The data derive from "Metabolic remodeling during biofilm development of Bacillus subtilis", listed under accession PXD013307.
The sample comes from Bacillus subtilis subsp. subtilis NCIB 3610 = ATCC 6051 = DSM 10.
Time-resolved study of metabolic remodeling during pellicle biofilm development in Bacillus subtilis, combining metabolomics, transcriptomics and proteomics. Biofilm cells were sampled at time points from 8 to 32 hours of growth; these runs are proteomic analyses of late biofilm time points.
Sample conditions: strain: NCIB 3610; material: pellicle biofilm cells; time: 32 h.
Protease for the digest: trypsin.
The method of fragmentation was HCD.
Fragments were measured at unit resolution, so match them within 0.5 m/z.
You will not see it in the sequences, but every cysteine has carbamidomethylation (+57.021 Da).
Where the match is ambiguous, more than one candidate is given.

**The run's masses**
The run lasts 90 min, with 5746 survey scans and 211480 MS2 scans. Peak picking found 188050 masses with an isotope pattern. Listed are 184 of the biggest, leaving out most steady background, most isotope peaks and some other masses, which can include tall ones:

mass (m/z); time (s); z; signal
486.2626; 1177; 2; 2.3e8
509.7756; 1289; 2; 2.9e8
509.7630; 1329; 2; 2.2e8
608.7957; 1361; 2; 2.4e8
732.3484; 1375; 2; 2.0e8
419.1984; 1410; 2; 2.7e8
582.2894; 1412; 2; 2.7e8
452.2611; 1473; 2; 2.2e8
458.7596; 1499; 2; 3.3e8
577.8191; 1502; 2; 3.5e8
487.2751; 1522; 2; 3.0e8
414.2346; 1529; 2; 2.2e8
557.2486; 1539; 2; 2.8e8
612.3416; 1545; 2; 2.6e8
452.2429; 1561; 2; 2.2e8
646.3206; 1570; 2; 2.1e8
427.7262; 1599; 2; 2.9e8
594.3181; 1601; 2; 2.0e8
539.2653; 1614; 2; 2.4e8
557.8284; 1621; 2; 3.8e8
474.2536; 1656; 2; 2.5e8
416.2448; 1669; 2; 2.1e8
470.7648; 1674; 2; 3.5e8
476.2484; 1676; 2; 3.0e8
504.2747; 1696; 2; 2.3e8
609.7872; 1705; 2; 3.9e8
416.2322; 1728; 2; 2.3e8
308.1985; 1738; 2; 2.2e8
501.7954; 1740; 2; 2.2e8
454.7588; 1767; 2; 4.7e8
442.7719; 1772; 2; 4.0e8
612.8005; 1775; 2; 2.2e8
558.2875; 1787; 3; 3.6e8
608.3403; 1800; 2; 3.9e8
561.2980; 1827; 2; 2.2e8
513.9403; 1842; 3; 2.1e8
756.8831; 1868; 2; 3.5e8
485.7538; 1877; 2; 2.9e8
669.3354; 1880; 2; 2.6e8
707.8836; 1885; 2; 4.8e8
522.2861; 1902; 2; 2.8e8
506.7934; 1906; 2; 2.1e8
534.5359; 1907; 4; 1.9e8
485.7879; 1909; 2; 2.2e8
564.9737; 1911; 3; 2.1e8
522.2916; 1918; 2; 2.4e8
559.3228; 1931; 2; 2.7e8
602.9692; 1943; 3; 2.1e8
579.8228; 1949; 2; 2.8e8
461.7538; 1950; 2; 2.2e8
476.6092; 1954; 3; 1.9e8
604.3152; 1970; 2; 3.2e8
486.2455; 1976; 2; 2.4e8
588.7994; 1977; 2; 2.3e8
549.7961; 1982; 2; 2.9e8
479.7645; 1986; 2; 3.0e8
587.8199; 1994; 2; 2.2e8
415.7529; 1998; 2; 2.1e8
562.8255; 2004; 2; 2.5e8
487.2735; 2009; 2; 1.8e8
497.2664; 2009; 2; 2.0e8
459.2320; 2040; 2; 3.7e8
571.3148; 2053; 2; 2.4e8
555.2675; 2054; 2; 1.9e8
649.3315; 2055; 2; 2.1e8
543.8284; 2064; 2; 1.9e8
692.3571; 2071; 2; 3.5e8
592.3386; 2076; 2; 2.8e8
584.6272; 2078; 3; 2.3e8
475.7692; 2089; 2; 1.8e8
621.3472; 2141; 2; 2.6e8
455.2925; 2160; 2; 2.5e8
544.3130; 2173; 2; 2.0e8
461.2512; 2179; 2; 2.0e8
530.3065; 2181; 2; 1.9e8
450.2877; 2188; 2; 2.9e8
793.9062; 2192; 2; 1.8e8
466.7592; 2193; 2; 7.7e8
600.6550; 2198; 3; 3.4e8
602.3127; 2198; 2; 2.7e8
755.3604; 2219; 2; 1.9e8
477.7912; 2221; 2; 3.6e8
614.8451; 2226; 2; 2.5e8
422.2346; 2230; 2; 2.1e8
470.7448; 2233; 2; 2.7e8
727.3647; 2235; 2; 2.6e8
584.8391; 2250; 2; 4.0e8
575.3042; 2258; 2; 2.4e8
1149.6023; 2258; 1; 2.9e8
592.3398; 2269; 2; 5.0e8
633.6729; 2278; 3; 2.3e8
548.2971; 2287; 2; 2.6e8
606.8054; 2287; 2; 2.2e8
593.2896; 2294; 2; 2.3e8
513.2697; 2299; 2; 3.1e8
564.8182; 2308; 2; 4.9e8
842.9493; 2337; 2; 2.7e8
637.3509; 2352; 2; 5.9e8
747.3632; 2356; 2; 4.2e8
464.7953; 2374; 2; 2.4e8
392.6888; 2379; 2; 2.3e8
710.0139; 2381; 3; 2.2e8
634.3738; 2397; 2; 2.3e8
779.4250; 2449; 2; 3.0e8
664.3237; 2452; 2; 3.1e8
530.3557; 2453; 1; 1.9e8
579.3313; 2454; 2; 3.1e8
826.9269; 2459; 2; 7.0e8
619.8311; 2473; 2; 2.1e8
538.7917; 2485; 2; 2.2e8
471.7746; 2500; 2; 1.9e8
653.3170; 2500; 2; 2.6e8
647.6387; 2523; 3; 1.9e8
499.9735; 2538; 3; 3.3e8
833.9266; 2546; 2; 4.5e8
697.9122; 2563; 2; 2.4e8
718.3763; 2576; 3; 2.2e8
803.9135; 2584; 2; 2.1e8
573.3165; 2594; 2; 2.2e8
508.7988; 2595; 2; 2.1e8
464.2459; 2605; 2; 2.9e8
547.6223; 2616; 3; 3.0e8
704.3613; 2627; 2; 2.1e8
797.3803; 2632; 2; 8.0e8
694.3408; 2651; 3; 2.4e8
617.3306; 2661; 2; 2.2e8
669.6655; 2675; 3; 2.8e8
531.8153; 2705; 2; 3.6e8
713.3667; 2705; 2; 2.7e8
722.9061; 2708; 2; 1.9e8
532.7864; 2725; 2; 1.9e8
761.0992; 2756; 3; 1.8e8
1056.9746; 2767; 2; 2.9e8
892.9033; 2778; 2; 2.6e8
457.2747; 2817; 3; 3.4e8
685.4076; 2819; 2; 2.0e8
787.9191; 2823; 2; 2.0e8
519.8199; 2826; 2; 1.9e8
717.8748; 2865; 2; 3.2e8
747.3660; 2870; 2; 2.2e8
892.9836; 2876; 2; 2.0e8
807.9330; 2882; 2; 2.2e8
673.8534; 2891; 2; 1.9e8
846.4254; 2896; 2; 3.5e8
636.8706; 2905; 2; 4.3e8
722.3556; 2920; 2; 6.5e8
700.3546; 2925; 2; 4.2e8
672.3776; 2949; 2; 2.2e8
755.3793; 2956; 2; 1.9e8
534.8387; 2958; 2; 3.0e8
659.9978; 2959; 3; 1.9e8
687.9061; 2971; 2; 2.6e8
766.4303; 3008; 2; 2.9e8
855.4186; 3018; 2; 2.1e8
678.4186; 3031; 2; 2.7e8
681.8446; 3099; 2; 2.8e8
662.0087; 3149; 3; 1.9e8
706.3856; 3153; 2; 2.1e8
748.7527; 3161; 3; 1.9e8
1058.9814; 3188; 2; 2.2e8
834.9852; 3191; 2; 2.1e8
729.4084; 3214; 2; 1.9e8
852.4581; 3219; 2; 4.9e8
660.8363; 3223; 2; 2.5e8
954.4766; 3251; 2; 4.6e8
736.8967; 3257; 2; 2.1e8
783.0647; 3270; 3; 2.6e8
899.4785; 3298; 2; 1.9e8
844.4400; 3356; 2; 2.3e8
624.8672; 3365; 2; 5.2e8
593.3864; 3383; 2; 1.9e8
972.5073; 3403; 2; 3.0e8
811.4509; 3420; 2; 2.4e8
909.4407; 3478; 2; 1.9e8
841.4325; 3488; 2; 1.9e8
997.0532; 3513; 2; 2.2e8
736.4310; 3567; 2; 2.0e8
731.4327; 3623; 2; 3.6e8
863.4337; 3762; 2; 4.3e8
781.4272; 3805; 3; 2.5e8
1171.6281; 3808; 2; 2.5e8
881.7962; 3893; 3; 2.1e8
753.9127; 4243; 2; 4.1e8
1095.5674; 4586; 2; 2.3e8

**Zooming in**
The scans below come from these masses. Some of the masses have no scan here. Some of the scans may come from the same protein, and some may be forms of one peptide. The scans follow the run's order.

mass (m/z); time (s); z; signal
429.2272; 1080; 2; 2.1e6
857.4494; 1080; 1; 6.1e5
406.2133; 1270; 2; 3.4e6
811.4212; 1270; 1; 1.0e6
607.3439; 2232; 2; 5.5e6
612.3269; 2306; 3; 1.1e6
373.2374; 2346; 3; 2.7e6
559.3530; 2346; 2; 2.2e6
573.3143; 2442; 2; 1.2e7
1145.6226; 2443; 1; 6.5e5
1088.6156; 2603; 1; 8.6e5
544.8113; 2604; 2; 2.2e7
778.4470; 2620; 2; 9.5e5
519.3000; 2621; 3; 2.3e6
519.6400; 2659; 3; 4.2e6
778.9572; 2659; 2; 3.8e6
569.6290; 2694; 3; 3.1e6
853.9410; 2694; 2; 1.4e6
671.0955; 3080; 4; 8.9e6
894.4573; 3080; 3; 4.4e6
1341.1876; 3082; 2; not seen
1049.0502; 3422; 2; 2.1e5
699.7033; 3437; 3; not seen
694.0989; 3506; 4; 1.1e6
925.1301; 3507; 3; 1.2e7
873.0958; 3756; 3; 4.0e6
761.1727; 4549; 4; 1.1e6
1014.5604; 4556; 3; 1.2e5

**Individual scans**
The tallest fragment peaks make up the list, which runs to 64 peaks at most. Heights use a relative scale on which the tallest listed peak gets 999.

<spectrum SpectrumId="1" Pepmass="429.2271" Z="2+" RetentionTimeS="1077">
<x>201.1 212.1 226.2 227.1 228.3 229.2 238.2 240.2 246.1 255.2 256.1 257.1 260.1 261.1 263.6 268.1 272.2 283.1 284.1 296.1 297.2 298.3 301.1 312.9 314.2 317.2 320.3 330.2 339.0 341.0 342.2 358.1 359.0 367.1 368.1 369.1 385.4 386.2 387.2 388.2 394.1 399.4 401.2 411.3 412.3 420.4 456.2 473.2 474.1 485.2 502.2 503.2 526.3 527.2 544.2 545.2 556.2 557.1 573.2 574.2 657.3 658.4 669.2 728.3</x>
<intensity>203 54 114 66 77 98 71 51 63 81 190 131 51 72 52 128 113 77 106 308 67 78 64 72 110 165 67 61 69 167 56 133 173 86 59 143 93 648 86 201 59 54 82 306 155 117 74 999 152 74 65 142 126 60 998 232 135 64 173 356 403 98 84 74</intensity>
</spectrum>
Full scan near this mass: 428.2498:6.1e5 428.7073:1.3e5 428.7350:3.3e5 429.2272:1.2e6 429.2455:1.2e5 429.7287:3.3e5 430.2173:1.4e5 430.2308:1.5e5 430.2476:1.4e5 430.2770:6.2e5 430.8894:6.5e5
Ions assigned: [(386.2, "y3"), (473.2, "y4"), (544.2, "y5"), (657.3, "y6"), (728.3, "y7"), (201.1, "b2"), (314.2, "b3"), (369.1, "y3-NH3"), (456.2, "y4-NH3"), (526.3, "y5-H2O"), (296.1, "b3-H2O"), (367.1, "b4-H2O"), (420.4, "precursor-H2O++"), (387.2, "y3 13C"), (474.1, "y4 13C"), (545.2, "y5 13C"), (658.4, "y6 13C")]
What it could be:
* EALASPNR | 99%

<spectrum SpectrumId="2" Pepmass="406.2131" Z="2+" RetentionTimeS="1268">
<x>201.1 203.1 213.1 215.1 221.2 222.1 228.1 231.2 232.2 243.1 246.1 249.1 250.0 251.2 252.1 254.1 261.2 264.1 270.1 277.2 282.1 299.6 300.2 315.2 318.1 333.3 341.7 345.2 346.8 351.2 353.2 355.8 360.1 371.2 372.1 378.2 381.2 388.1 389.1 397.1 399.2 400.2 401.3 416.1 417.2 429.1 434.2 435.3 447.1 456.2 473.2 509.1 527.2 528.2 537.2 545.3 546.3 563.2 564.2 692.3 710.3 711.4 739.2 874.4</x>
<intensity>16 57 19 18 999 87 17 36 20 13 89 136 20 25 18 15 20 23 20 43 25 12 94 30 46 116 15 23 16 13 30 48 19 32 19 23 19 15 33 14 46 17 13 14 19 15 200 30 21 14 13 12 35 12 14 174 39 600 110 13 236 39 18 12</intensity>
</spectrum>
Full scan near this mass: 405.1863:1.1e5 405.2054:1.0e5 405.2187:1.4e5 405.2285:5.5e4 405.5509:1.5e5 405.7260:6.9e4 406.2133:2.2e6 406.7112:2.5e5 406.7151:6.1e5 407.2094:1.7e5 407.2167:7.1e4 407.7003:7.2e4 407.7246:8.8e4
Ions assigned: [(246.1, "y2"), (333.3, "y3"), (434.2, "y4"), (563.2, "y5"), (282.1, "y5++"), (710.3, "y6"), (355.8, "y6++"), (249.1, "b2"), (378.2, "b3"), (315.2, "y3-H2O"), (545.3, "y5-H2O"), (231.2, "b2-H2O"), (221.2, "a2"), (435.3, "y4 13C"), (564.2, "y5 13C"), (711.4, "y6 13C")]
What it could be:
* TFETSVK | 99%

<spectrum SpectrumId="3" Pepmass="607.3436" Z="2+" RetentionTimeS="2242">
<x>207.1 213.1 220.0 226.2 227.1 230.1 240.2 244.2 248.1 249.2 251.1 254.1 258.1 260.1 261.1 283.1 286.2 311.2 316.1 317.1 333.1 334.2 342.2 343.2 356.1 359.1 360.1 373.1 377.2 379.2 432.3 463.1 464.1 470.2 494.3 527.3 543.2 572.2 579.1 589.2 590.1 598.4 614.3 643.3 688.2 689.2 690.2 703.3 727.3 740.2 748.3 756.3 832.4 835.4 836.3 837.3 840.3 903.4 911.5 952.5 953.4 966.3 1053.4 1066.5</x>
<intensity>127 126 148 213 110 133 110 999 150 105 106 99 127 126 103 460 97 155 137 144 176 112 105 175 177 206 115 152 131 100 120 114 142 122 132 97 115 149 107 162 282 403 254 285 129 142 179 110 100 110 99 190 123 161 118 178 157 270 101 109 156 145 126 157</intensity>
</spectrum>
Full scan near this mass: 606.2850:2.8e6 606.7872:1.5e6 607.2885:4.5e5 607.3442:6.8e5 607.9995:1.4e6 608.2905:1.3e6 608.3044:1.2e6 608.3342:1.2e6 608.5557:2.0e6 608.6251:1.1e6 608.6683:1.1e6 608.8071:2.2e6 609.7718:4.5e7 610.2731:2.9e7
Ions assigned: [(244.2, "y2"), (343.2, "y3"), (543.2, "y5"), (614.3, "y6"), (727.3, "y7"), (230.1, "b2"), (359.1, "b3"), (226.2, "y2-H2O"), (213.1, "b2-NH3"), (342.2, "b3-NH3"), (470.2, "b4-NH3"), (952.5, "b9-H2O"), (953.4, "b9-NH3"), (598.4, "precursor-H2O++")]
What it could be:
* QTEQIASLVPK | 99%

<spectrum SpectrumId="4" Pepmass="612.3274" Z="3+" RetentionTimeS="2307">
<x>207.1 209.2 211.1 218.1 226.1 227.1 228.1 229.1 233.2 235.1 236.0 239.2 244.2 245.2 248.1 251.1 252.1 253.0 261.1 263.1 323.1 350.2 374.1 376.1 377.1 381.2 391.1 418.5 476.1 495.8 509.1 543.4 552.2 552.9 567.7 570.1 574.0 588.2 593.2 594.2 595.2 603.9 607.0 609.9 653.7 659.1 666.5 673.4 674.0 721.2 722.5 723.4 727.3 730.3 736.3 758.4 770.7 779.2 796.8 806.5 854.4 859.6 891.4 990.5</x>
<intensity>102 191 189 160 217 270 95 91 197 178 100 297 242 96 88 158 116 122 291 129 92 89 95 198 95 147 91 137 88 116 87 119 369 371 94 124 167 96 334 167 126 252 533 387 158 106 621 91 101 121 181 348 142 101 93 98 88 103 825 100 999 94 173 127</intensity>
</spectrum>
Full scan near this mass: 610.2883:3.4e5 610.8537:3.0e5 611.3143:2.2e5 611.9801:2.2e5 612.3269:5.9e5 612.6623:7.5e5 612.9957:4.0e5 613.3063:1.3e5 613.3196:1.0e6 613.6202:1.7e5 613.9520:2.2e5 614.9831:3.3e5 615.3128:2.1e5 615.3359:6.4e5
Ions assigned: [(509.1, "y8++"), (552.2, "y9++"), (609.9, "y10++"), (666.5, "y11++"), (796.8, "y13++"), (854.4, "y14++"), (244.2, "b2"), (391.1, "b3"), (758.4, "y6-NH3"), (226.1, "b2-H2O"), (227.1, "b2-NH3"), (374.1, "b3-NH3")]
What it could be:
* KDFIIDSLQVEESRR | 95%

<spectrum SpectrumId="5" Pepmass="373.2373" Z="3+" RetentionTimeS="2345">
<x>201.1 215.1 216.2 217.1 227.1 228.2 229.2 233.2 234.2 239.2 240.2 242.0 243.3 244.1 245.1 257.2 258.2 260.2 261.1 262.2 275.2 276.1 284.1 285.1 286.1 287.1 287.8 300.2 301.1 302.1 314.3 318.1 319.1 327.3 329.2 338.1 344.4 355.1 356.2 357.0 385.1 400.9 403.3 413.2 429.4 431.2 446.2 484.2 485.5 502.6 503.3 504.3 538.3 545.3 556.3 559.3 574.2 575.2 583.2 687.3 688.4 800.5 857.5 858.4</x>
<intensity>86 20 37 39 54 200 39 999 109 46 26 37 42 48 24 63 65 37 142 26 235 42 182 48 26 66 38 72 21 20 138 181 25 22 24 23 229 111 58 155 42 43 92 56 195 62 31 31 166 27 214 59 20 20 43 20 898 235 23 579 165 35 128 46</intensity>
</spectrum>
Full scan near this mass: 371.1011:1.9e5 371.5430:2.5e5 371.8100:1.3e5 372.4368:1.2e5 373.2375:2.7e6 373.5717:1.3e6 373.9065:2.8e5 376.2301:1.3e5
Ions assigned: [(275.2, "y2"), (503.3, "y4"), (574.2, "y5"), (287.8, "y5++"), (687.3, "y6"), (344.4, "y6++"), (800.5, "y7"), (857.5, "y8"), (429.4, "y8++"), (261.1, "b2"), (318.1, "b3"), (431.2, "b4"), (556.3, "y5-H2O"), (233.2, "a2"), (504.3, "y4 13C"), (575.2, "y5 13C"), (688.4, "y6 13C"), (858.4, "y8 13C")]
What it could be:
* FIGLIAEVKK | 99%

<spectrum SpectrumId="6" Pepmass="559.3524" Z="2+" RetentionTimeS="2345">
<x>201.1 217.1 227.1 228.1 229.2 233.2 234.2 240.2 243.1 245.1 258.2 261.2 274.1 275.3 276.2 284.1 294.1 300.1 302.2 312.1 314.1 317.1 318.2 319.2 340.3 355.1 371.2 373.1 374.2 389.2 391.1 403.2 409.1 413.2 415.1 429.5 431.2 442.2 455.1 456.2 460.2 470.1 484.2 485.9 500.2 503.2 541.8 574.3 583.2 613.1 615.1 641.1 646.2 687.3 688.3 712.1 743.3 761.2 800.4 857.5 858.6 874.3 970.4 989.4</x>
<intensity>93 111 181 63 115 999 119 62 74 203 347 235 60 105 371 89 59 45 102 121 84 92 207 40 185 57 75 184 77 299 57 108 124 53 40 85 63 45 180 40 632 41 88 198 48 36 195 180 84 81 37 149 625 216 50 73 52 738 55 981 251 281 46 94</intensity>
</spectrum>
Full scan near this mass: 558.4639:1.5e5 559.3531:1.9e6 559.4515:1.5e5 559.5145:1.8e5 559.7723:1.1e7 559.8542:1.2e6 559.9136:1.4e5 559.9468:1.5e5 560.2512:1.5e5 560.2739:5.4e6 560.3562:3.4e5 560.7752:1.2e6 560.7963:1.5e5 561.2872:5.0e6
Same neutral mass as scan 5, in a different charge state and at about the same time. Shared peaks include that scan's b4, y2, y4, y5, y6, y7, y8 and y8++.
Ions assigned: [(275.3, "y2"), (374.2, "y3"), (503.2, "y4"), (574.3, "y5"), (687.3, "y6"), (800.4, "y7"), (857.5, "y8"), (429.5, "y8++"), (970.4, "y9"), (485.9, "y9++"), (261.2, "b2"), (318.2, "b3"), (431.2, "b4"), (258.2, "y2-NH3"), (243.1, "b2-H2O"), (300.1, "b3-H2O"), (413.2, "b4-H2O"), (233.2, "a2"), (403.2, "a4"), (688.3, "y6 13C"), (858.6, "y8 13C")]
What it could be:
* FIGLIAEVKK | 99%

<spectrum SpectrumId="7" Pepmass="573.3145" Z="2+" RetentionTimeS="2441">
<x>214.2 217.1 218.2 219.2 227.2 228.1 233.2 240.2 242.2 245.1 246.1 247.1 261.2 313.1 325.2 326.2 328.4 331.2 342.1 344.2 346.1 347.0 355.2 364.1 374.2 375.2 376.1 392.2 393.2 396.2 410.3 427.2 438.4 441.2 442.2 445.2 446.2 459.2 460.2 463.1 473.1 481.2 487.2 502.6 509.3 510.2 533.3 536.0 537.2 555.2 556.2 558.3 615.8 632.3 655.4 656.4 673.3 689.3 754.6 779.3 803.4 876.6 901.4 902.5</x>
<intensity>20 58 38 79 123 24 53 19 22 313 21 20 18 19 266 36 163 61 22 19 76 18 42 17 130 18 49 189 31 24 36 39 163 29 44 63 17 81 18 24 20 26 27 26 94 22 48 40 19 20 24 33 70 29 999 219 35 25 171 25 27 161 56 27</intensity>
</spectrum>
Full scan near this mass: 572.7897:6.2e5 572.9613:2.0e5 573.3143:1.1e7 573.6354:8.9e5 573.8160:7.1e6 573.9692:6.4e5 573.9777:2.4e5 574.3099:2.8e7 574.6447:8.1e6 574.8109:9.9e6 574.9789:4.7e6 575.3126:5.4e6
Ions assigned: [(331.2, "y3"), (459.2, "y4"), (558.3, "y5"), (655.4, "y6"), (328.4, "y6++"), (754.6, "y7"), (901.4, "y8"), (509.3, "y9++"), (245.1, "b2"), (392.2, "b3"), (441.2, "y4-H2O"), (227.2, "b2-H2O"), (374.2, "b3-H2O"), (217.1, "a2"), (375.2, "b3-H2O 13C"), (393.2, "b3 13C"), (460.2, "y4 13C"), (656.4, "y6 13C"), (902.5, "y8 13C")]
What it could be:
* EDFVPVQIAK | 99%

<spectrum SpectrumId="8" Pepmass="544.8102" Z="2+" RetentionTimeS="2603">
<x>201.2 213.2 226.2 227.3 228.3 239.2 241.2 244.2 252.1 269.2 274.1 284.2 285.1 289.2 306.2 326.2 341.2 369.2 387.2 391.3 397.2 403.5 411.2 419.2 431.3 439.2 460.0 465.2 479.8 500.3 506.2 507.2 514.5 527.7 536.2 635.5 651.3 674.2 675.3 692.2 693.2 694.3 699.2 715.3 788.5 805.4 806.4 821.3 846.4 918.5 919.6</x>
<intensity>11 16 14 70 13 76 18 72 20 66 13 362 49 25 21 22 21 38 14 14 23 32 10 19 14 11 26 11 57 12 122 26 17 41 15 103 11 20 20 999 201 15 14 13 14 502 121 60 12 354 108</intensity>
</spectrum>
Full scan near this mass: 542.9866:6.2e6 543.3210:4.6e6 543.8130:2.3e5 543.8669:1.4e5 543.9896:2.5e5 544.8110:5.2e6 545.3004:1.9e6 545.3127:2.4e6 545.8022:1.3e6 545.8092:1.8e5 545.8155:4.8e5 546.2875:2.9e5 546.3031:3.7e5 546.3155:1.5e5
Ions assigned: [(306.2, "y2"), (506.2, "y4"), (635.5, "y5"), (692.2, "y6"), (805.4, "y7"), (918.5, "y8"), (284.2, "b3"), (397.2, "b4"), (289.2, "y2-NH3"), (675.3, "y6-NH3"), (369.2, "a4"), (507.2, "y4 13C"), (693.2, "y6 13C"), (806.4, "y7 13C"), (919.6, "y8 13C")]
What it could be:
* AVLIGESLMR | 99%

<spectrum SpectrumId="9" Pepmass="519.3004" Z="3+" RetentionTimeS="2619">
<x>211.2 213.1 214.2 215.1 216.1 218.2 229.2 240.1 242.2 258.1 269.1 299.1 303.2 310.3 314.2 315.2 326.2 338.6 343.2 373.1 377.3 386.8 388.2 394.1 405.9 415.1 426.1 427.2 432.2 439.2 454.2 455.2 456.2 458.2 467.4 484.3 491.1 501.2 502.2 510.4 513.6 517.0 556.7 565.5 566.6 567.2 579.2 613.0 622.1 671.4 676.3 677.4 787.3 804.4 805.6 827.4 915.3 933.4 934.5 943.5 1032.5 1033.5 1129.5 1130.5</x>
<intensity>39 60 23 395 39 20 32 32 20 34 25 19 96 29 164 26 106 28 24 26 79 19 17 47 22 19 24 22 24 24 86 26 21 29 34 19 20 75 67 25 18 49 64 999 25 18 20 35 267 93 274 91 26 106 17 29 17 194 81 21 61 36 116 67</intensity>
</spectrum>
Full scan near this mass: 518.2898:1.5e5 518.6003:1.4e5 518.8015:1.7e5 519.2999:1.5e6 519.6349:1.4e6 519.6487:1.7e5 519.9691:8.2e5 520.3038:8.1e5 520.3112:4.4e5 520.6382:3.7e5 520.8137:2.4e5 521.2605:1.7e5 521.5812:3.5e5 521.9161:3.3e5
Ions assigned: [(303.2, "y2"), (432.2, "y3"), (676.3, "y5"), (804.4, "y6"), (933.4, "y7"), (467.4, "y7++"), (1032.5, "y8"), (1129.5, "y9"), (565.5, "y9++"), (622.1, "y10++"), (671.4, "y11++"), (215.1, "b2"), (314.2, "b3"), (787.3, "y6-NH3"), (677.4, "y5 13C"), (805.6, "y6 13C"), (934.5, "y7 13C"), (1033.5, "y8 13C"), (1130.5, "y9 13C")]
What it could be:
* TLVLPVEQPFEKR | 99%

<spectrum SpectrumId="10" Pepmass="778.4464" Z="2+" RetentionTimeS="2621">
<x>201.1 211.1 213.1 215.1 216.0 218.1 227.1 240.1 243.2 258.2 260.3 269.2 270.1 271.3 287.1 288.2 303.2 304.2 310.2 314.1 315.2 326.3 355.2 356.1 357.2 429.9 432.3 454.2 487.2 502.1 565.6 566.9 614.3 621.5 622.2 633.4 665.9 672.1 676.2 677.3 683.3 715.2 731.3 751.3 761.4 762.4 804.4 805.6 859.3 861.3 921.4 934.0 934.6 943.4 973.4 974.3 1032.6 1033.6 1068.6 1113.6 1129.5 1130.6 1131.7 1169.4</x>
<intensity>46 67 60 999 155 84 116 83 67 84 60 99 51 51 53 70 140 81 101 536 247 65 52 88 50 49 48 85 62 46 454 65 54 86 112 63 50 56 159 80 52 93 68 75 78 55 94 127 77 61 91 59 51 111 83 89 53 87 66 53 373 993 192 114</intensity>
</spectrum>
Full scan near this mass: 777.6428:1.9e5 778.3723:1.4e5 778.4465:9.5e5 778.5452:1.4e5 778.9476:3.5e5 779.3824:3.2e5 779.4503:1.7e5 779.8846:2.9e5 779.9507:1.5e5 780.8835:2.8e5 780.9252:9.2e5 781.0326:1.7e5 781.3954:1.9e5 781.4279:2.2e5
The same neutral mass as scan 9, in a different charge state and at about the same time. The peaks in common include that scan's y2, y3, y5, y6, y8, y9, y9++ and y10++.
Ions assigned: [(303.2, "y2"), (432.3, "y3"), (676.2, "y5"), (804.4, "y6"), (1032.6, "y8"), (1129.5, "y9"), (565.6, "y9++"), (622.2, "y10++"), (215.1, "b2"), (314.1, "b3"), (677.3, "y5 13C")]
What it could be:
* TLVLPVEQPFEKR | 99%

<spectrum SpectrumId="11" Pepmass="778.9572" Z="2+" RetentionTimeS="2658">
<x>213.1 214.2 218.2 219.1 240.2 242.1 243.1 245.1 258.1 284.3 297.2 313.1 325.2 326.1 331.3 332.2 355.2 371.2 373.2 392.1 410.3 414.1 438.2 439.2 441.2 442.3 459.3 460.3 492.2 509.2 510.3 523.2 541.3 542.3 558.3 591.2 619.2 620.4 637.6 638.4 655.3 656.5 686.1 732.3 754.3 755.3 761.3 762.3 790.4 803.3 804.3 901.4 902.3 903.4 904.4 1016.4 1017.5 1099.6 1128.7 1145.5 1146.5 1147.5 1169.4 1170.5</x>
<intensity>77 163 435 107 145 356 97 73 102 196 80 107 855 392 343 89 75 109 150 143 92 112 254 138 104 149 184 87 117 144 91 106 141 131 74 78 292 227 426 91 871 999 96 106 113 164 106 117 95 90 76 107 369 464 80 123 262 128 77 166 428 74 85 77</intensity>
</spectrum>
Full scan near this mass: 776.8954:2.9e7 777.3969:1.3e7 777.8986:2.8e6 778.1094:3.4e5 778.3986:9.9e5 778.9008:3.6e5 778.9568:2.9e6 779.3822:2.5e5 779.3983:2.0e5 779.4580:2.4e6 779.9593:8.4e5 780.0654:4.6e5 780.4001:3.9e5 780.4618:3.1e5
Against scan 7, the neutral mass is about 411.29 Da heavier. The peaks in common include that scan's y3, y4, y5, y6, y7 and y8. Shifted by that mass: scan 7's b2 to 656.5 (b6 here), b3 to 803.3 (b7 here).
Ions assigned: [(218.2, "y2"), (331.3, "y3"), (459.3, "y4"), (558.3, "y5"), (655.3, "y6"), (754.3, "y7"), (901.4, "y8"), (1016.4, "y9"), (1145.5, "y10"), (637.6, "y11++"), (284.3, "b3"), (541.3, "b5"), (656.5, "b6"), (803.3, "b7"), (902.3, "b8"), (313.1, "y3-H2O"), (441.2, "y4-H2O"), (442.3, "y4-NH3"), (1128.7, "y10-NH3"), (523.2, "b5-H2O")]
What it could be:
* GLIKEDFVPVQIAK | 99%

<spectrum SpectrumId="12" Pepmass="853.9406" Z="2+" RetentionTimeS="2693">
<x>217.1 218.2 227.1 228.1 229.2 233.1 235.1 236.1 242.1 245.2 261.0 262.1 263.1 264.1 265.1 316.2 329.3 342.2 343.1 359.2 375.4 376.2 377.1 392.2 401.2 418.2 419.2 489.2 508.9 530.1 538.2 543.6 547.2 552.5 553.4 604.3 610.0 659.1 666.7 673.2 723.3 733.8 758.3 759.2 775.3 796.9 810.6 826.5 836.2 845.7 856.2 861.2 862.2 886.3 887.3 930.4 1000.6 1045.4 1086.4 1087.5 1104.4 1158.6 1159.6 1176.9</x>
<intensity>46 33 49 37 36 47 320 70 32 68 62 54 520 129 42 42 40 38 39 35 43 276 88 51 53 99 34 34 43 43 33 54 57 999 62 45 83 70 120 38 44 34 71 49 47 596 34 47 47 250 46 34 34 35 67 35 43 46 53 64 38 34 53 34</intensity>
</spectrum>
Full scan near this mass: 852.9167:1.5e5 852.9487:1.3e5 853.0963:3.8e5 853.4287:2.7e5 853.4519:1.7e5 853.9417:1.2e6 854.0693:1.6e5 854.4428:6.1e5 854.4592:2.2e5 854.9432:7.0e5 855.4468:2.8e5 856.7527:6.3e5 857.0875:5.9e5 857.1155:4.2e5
Relative to scan 4, this peptide measures about 128.09 Da lighter. The peaks in common include that scan's y9++, y10++, y11++ and y13++. Shifted by that mass: that scan's b3 to 263.1 (b2 here).
Ions assigned: [(418.2, "y3"), (547.2, "y4"), (775.3, "y6"), (552.5, "y9++"), (610.0, "y10++"), (666.7, "y11++"), (796.9, "y13++"), (263.1, "b2"), (376.2, "b3"), (489.2, "b4"), (604.3, "b5"), (401.2, "y3-NH3"), (530.1, "y4-NH3"), (673.2, "b6-H2O"), (235.1, "a2"), (377.1, "b3 13C"), (419.2, "y3 13C")]
What it could be:
* DFIIDSLQVEESRR | 99%

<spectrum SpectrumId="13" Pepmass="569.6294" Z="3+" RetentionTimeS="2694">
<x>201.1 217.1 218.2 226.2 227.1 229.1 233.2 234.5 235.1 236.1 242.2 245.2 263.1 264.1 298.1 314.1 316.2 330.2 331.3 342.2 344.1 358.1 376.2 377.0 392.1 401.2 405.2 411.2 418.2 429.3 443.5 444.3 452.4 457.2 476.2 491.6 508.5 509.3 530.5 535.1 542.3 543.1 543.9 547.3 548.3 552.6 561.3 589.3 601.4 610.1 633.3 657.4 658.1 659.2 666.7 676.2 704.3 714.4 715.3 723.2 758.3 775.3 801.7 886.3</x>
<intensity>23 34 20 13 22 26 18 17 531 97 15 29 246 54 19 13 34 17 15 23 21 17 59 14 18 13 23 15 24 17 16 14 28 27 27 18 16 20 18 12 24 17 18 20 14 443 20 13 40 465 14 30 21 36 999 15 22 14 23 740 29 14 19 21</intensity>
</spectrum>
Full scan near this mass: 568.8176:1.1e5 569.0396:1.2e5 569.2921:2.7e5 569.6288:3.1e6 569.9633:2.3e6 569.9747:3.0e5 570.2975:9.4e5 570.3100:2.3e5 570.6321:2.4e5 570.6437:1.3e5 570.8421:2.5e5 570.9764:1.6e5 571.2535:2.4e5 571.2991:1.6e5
The same neutral mass as scan 12, at another charge and at about the same time. Shared peaks include that scan's b2, b3, y3, y9++, y10++ and y11++.
Ions assigned: [(418.2, "y3"), (452.4, "y7++"), (552.6, "y9++"), (610.1, "y10++"), (666.7, "y11++"), (723.2, "y12++"), (263.1, "b2"), (376.2, "b3"), (659.2, "y5-NH3"), (235.1, "a2"), (377.0, "b3 13C")]
What it could be:
* DFIIDSLQVEESRR | 99%

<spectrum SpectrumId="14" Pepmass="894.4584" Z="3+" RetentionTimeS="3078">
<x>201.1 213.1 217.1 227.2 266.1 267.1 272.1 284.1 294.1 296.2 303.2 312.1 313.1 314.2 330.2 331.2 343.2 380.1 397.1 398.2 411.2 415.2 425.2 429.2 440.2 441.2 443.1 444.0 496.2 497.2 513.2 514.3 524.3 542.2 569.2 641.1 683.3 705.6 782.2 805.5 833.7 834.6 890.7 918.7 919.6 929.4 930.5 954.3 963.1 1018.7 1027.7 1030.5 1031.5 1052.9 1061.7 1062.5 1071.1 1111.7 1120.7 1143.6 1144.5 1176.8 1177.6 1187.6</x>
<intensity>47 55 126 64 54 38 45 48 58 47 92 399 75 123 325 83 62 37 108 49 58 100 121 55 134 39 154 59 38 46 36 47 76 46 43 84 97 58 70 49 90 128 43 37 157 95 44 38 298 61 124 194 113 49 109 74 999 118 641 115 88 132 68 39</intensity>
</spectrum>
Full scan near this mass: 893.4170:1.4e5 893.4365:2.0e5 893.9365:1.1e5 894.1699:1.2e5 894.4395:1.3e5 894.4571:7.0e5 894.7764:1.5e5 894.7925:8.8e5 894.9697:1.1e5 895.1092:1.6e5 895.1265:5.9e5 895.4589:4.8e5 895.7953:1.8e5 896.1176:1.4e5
Ions assigned: [(303.2, "y3"), (440.2, "y4"), (569.2, "y5"), (683.3, "y6"), (929.4, "y8"), (1030.5, "y9"), (1143.6, "y10"), (641.1, "y11++"), (705.6, "y12++"), (805.5, "y14++"), (833.7, "y15++"), (1176.8, "y22++"), (217.1, "b2"), (330.2, "b3"), (443.1, "b4"), (542.2, "b5"), (1061.7, "y20-H2O++"), (312.1, "b3-H2O"), (425.2, "b4-H2O"), (524.3, "b5-H2O"), (441.2, "y4 13C"), (444.0, "b4 13C"), (930.5, "y8 13C"), (1031.5, "y9 13C"), (1144.5, "y10 13C")]
What it could be:
* ESLLVSESGIGSLEHLTFVNEHGAR | 99%

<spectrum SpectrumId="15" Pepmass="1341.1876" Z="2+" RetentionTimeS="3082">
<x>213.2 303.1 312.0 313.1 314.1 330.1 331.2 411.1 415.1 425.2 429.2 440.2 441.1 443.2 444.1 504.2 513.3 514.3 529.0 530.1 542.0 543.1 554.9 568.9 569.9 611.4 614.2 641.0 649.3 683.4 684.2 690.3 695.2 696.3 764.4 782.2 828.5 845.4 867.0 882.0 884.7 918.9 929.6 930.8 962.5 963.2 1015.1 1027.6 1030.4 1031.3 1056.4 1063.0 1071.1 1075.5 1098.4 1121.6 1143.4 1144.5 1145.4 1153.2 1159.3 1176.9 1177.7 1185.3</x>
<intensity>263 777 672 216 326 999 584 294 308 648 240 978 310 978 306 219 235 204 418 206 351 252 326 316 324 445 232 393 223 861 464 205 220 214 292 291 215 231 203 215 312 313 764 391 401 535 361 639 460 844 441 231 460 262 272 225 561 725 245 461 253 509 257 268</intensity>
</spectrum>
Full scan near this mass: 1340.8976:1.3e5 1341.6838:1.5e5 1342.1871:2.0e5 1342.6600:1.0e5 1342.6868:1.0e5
Same neutral mass as scan 14, in a different charge state and at about the same time. Shared peaks include that scan's b3, b4, y3, y4, y6, y8, y9 and y10.
Ions assigned: [(303.1, "y3"), (440.2, "y4"), (683.4, "y6"), (929.6, "y8"), (1030.4, "y9"), (1143.4, "y10"), (918.9, "y17++"), (962.5, "y18++"), (330.1, "b3"), (443.2, "b4"), (845.4, "b8"), (1121.6, "b21++"), (764.4, "y7-H2O"), (425.2, "b4-H2O"), (611.4, "b6-H2O"), (441.1, "y4 13C"), (444.1, "b4 13C"), (684.2, "y6 13C")]
What it could be:
* ESLLVSESGIGSLEHLTFVNEHGAR | 99%

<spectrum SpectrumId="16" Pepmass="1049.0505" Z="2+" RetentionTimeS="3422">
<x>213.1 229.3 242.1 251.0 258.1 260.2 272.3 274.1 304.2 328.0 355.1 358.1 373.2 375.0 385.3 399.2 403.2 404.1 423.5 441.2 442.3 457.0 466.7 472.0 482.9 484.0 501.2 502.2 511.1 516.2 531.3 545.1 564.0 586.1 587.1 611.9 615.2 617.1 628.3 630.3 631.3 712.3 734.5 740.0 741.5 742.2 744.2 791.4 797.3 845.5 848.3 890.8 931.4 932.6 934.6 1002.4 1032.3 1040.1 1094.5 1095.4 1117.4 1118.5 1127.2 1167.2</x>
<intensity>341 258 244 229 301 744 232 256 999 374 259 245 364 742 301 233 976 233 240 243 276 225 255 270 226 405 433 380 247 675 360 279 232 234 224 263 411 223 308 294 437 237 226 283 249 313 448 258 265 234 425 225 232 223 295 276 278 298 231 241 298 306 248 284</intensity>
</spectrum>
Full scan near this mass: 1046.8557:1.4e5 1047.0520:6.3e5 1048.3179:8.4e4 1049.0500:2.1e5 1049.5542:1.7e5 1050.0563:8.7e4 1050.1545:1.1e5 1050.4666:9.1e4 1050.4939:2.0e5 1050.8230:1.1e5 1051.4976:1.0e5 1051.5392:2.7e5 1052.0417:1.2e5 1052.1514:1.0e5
Ions assigned: [(260.2, "y2"), (373.2, "y3"), (501.2, "y4"), (630.3, "y5"), (931.4, "y8"), (1002.4, "y9"), (1117.4, "y10"), (628.3, "y11++"), (742.2, "y13++"), (791.4, "y14++"), (848.3, "y15++"), (304.2, "b3"), (403.2, "b4"), (516.2, "b5"), (615.2, "b6"), (744.2, "b7"), (1095.4, "b10"), (734.5, "b14++"), (242.1, "y2-H2O"), (1040.1, "precursor-H2O++"), (404.1, "b4 13C")]
What it could be:
* GMDVLVEVHDASTLEQILK | 99%

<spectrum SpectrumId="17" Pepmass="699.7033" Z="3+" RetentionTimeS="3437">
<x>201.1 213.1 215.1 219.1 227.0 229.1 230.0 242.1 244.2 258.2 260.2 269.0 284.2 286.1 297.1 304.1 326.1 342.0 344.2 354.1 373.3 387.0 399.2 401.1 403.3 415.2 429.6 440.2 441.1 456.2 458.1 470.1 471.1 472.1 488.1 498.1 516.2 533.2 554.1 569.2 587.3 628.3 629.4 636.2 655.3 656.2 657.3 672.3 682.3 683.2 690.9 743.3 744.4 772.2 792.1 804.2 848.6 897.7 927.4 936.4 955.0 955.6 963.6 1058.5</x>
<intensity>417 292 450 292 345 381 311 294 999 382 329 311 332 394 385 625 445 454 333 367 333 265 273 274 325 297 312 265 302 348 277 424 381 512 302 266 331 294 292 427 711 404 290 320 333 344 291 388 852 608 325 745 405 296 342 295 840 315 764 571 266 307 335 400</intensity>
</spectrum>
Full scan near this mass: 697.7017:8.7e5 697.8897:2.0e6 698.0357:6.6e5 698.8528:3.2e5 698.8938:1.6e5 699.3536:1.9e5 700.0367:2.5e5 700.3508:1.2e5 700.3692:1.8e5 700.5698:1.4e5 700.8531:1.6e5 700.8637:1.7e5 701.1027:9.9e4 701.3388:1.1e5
The same neutral mass as scan 16, in a different charge state and at about the same time. The peaks in common include scan 16's b3, b4, b5, y2, y3 and y11++.
Ions assigned: [(260.2, "y2"), (373.3, "y3"), (743.3, "y6"), (628.3, "y11++"), (897.7, "y16++"), (955.0, "y17++"), (304.1, "b3"), (403.3, "b4"), (516.2, "b5"), (498.1, "b5-H2O")]
What it could be:
* GMDVLVEVHDASTLEQILK | 90%

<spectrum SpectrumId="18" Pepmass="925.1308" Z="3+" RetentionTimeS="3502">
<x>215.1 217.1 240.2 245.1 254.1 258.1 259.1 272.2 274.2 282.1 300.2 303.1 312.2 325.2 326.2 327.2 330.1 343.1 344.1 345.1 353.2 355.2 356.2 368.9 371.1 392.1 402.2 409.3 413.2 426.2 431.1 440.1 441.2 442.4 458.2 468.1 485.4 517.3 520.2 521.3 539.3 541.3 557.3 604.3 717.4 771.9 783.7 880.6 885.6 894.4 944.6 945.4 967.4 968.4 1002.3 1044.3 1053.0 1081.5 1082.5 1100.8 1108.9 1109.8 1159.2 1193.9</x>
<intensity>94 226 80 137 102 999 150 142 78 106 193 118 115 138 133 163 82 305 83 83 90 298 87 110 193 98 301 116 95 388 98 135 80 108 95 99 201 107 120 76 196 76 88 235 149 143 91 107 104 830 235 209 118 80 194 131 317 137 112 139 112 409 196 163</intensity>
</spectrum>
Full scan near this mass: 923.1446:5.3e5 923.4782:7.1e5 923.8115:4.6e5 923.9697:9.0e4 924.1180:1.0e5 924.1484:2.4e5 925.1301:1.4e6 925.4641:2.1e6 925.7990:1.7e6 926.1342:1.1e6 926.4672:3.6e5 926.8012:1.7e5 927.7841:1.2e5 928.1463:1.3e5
Ions assigned: [(303.1, "y2"), (402.2, "y3"), (517.3, "y4"), (604.3, "y5"), (717.4, "y6"), (880.6, "y7"), (967.4, "y8"), (1081.5, "y9"), (541.3, "y9++"), (771.9, "y13++"), (894.4, "y15++"), (944.6, "y16++"), (1108.9, "y19++"), (258.1, "b3"), (371.1, "b4"), (458.2, "b5"), (557.3, "b6"), (353.2, "b4-H2O"), (539.3, "b6-H2O"), (968.4, "y8 13C"), (1082.5, "y9 13C")]
What it could be:
* ADAISVLTDTPFFQGENSYLSDVKR | 70%
* ADALSVLTDTPFFQGENSYLSDVKR | 30%

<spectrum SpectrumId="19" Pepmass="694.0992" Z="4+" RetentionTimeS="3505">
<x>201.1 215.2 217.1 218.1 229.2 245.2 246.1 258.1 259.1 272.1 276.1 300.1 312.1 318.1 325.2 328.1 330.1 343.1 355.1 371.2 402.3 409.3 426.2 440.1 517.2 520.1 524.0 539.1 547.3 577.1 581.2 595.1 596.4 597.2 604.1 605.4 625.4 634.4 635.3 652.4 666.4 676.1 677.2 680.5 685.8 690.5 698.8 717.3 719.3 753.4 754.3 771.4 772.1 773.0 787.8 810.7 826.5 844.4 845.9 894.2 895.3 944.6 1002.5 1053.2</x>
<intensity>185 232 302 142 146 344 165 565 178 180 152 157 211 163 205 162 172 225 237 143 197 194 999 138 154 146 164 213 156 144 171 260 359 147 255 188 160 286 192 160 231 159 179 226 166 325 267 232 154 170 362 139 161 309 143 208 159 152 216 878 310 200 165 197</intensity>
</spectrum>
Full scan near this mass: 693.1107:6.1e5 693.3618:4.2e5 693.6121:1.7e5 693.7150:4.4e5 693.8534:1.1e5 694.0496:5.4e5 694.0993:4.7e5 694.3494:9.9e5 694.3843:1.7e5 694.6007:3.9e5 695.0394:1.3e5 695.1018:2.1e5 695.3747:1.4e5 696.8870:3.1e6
Ions assigned: [(402.3, "y3"), (517.2, "y4"), (604.1, "y5"), (717.3, "y6"), (634.4, "y11++"), (772.1, "y13++"), (894.2, "y15++"), (596.4, "y15+++"), (944.6, "y16++"), (773.0, "y20+++"), (258.1, "b3"), (371.2, "b4"), (771.4, "b8"), (754.3, "b14++"), (440.1, "b5-H2O"), (539.1, "b6-H2O")]
What it could be:
* ADAISVLTDTPFFQGENSYLSDVKR | 70%
* ADALSVLTDTPFFQGENSYLSDVKR | 30%

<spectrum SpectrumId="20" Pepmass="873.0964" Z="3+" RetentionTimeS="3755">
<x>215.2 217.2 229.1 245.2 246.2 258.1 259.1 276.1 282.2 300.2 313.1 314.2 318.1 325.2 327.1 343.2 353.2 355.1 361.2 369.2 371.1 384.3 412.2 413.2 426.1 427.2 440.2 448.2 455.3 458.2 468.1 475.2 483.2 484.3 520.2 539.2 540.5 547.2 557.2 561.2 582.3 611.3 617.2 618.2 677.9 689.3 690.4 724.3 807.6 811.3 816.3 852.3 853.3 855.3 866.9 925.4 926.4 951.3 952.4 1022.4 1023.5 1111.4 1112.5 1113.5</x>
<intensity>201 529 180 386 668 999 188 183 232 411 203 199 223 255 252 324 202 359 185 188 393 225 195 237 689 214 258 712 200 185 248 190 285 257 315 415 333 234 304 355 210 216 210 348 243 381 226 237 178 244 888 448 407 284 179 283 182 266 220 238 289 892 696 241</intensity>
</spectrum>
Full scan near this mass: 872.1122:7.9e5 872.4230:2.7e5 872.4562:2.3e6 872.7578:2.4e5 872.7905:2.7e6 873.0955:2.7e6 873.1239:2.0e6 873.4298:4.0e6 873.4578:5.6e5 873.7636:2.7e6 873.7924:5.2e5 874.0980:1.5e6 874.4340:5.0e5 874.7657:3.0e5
Ions assigned: [(246.2, "y2"), (361.2, "y3"), (448.2, "y4"), (561.2, "y5"), (724.3, "y6"), (811.3, "y7"), (925.4, "y8"), (1111.4, "y10"), (816.3, "y14++"), (258.1, "b3"), (371.1, "b4"), (458.2, "b5"), (557.2, "b6"), (229.1, "y2-NH3"), (353.2, "b4-H2O"), (440.2, "b5-H2O"), (539.2, "b6-H2O"), (926.4, "y8 13C"), (1112.5, "y10 13C")]
What it could be:
* ADAISVLTDTPFFQGENSYLSDVK | 70%
* ADALSVLTDTPFFQGENSYLSDVK | 30%

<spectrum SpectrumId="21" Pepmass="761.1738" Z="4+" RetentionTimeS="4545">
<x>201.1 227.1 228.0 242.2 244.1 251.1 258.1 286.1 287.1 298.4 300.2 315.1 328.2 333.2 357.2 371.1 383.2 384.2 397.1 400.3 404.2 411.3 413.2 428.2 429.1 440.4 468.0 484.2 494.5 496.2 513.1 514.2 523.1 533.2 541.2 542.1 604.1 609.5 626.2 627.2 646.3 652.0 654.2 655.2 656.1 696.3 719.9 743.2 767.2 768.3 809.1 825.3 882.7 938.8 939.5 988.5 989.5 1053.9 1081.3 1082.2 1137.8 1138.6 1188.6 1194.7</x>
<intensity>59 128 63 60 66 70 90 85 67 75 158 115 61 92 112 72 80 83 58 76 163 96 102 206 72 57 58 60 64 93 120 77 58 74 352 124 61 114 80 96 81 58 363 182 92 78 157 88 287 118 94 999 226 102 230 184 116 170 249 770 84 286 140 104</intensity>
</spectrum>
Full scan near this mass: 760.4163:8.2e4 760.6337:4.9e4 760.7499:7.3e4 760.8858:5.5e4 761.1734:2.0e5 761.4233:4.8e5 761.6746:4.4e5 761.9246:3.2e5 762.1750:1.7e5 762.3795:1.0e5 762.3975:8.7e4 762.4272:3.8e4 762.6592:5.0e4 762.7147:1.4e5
Ions assigned: [(333.2, "y3"), (404.2, "y4"), (533.2, "y5"), (646.3, "y6"), (809.1, "y7"), (1188.6, "y10"), (719.9, "y12++"), (825.3, "y14++"), (882.7, "y15++"), (938.8, "y16++"), (988.5, "y17++"), (1194.7, "y21++"), (242.2, "b3"), (357.2, "b4"), (428.2, "b5"), (541.2, "b6"), (654.2, "b7"), (767.2, "b8"), (258.1, "y2-H2O"), (315.1, "y3-H2O"), (523.1, "b6-H2O"), (400.3, "a5"), (429.1, "b5 13C"), (542.1, "b6 13C"), (655.2, "b7 13C"), (768.3, "b8 13C")]
What it could be:
* IGADAILLIGEVLDPLHLHELYLEAGEK | 99%

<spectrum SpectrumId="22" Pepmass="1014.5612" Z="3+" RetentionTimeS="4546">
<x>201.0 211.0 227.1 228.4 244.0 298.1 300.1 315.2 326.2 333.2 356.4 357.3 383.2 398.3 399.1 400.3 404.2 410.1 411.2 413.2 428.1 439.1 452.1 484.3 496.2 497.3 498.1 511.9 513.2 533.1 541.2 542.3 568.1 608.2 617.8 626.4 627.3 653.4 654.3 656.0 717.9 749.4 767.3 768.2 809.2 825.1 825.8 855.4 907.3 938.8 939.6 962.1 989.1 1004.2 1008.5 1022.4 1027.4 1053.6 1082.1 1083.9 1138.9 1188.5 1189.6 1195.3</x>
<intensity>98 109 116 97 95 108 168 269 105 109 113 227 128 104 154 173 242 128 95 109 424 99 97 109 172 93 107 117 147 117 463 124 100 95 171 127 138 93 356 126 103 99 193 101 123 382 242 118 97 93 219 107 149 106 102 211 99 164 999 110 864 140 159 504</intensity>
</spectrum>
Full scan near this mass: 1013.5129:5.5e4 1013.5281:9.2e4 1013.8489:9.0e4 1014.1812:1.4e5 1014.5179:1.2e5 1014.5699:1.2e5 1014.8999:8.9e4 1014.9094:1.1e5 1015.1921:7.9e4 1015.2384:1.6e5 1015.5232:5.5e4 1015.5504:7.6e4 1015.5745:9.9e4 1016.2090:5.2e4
The same neutral mass as scan 21, at another charge and at about the same time. Shared peaks include that scan's b8, y3, y4, y5, y7, y10, y14++ and y16++.
Ions assigned: [(333.2, "y3"), (404.2, "y4"), (533.1, "y5"), (809.2, "y7"), (1188.5, "y10"), (825.1, "y14++"), (938.8, "y16++"), (428.1, "b5"), (541.2, "b6"), (654.3, "b7"), (767.3, "b8"), (749.4, "b8-H2O"), (1189.6, "b22-H2O++"), (513.2, "a6"), (1008.5, "precursor-H2O+++"), (542.3, "b6 13C"), (768.2, "b8 13C")]
What it could be:
* IGADAILLIGEVLDPLHLHELYLEAGEK | 90%

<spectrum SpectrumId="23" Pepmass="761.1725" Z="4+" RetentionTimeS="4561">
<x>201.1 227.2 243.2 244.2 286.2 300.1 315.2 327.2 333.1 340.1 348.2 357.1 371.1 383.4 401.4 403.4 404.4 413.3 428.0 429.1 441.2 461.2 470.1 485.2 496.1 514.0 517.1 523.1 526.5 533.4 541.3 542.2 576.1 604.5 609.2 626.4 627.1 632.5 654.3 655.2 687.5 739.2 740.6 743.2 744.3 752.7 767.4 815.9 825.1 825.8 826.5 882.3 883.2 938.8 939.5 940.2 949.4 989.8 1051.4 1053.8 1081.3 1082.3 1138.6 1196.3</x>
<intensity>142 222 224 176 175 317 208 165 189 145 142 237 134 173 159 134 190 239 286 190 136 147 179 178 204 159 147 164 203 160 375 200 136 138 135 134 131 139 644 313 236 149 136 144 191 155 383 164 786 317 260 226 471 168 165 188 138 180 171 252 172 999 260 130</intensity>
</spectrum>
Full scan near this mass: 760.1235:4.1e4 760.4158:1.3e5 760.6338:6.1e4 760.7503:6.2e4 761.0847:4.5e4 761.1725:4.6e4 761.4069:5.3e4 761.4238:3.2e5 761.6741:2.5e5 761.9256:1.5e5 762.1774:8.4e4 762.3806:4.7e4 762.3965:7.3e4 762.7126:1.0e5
The same neutral mass as scan 22, in a different charge state and at about the same time. Shared peaks include that scan's b5, b6, b7, b8, y3, y14++ and y16++.
Ions assigned: [(333.1, "y3"), (1051.4, "y9"), (825.1, "y14++"), (882.3, "y15++"), (938.8, "y16++"), (1081.3, "y19++"), (357.1, "b4"), (428.0, "b5"), (541.3, "b6"), (654.3, "b7"), (767.4, "b8"), (523.1, "b6-H2O"), (626.4, "y16+++ or a7"), (655.2, "b7 13C")]
What it could be:
* IGADAILLIGEVLDPLHLHELYLEAGEK | 90%

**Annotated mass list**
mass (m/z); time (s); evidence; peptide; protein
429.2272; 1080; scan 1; EALASPNR; trpC
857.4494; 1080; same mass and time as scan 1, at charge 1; EALASPNR; trpC
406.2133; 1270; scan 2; TFETSVK; trpC
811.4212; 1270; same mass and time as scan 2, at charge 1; TFETSVK; trpC
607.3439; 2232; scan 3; QTEQIASLVPK; trpC
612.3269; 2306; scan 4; KDFIIDSLQVEESRR; a variant or close relative of trpC
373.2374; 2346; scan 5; FIGLIAEVKK; trpC
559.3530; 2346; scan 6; FIGLIAEVKK; trpC
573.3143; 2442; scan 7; EDFVPVQIAK; trpC
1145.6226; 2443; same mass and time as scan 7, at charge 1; EDFVPVQIAK; trpC
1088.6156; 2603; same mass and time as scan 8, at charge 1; AVLIGESLMR; trpC
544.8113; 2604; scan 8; AVLIGESLMR; trpC
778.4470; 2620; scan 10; TLVLPVEQPFEKR; trpC
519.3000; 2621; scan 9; TLVLPVEQPFEKR; trpC
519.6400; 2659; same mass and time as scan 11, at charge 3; GLIKEDFVPVQIAK; trpC
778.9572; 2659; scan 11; GLIKEDFVPVQIAK; trpC
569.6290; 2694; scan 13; DFIIDSLQVEESRR; a variant or close relative of trpC
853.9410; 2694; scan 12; DFIIDSLQVEESRR; a variant or close relative of trpC
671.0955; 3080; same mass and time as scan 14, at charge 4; ESLLVSESGIGSLEHLTFVNEHGAR; trpC
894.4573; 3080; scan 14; ESLLVSESGIGSLEHLTFVNEHGAR; trpC
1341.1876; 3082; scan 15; ESLLVSESGIGSLEHLTFVNEHGAR; trpC
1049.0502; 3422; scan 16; GMDVLVEVHDASTLEQILK; trpC
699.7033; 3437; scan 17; GMDVLVEVHDASTLEQILK; trpC
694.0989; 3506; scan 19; ADAISVLTDTPFFQGENSYLSDVKR (I or L uncertain); trpC
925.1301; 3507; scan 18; ADAISVLTDTPFFQGENSYLSDVKR (I or L uncertain); trpC
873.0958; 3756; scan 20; ADAISVLTDTPFFQGENSYLSDVK (I or L uncertain); trpC
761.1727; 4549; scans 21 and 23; IGADAILLIGEVLDPLHLHELYLEAGEK; trpC
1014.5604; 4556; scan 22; IGADAILLIGEVLDPLHLHELYLEAGEK; trpC

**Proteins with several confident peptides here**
- Scans 1, 2, 3, 4, 5, 6, 7, 8, 9, 10, 11, 12, 13, 14, 15, 16, 17, 18, 19, 20, 21, 22 and 23: 15 peptides of Indole-3-glycerol phosphate synthase (trpC, P03964) or of its close relatives.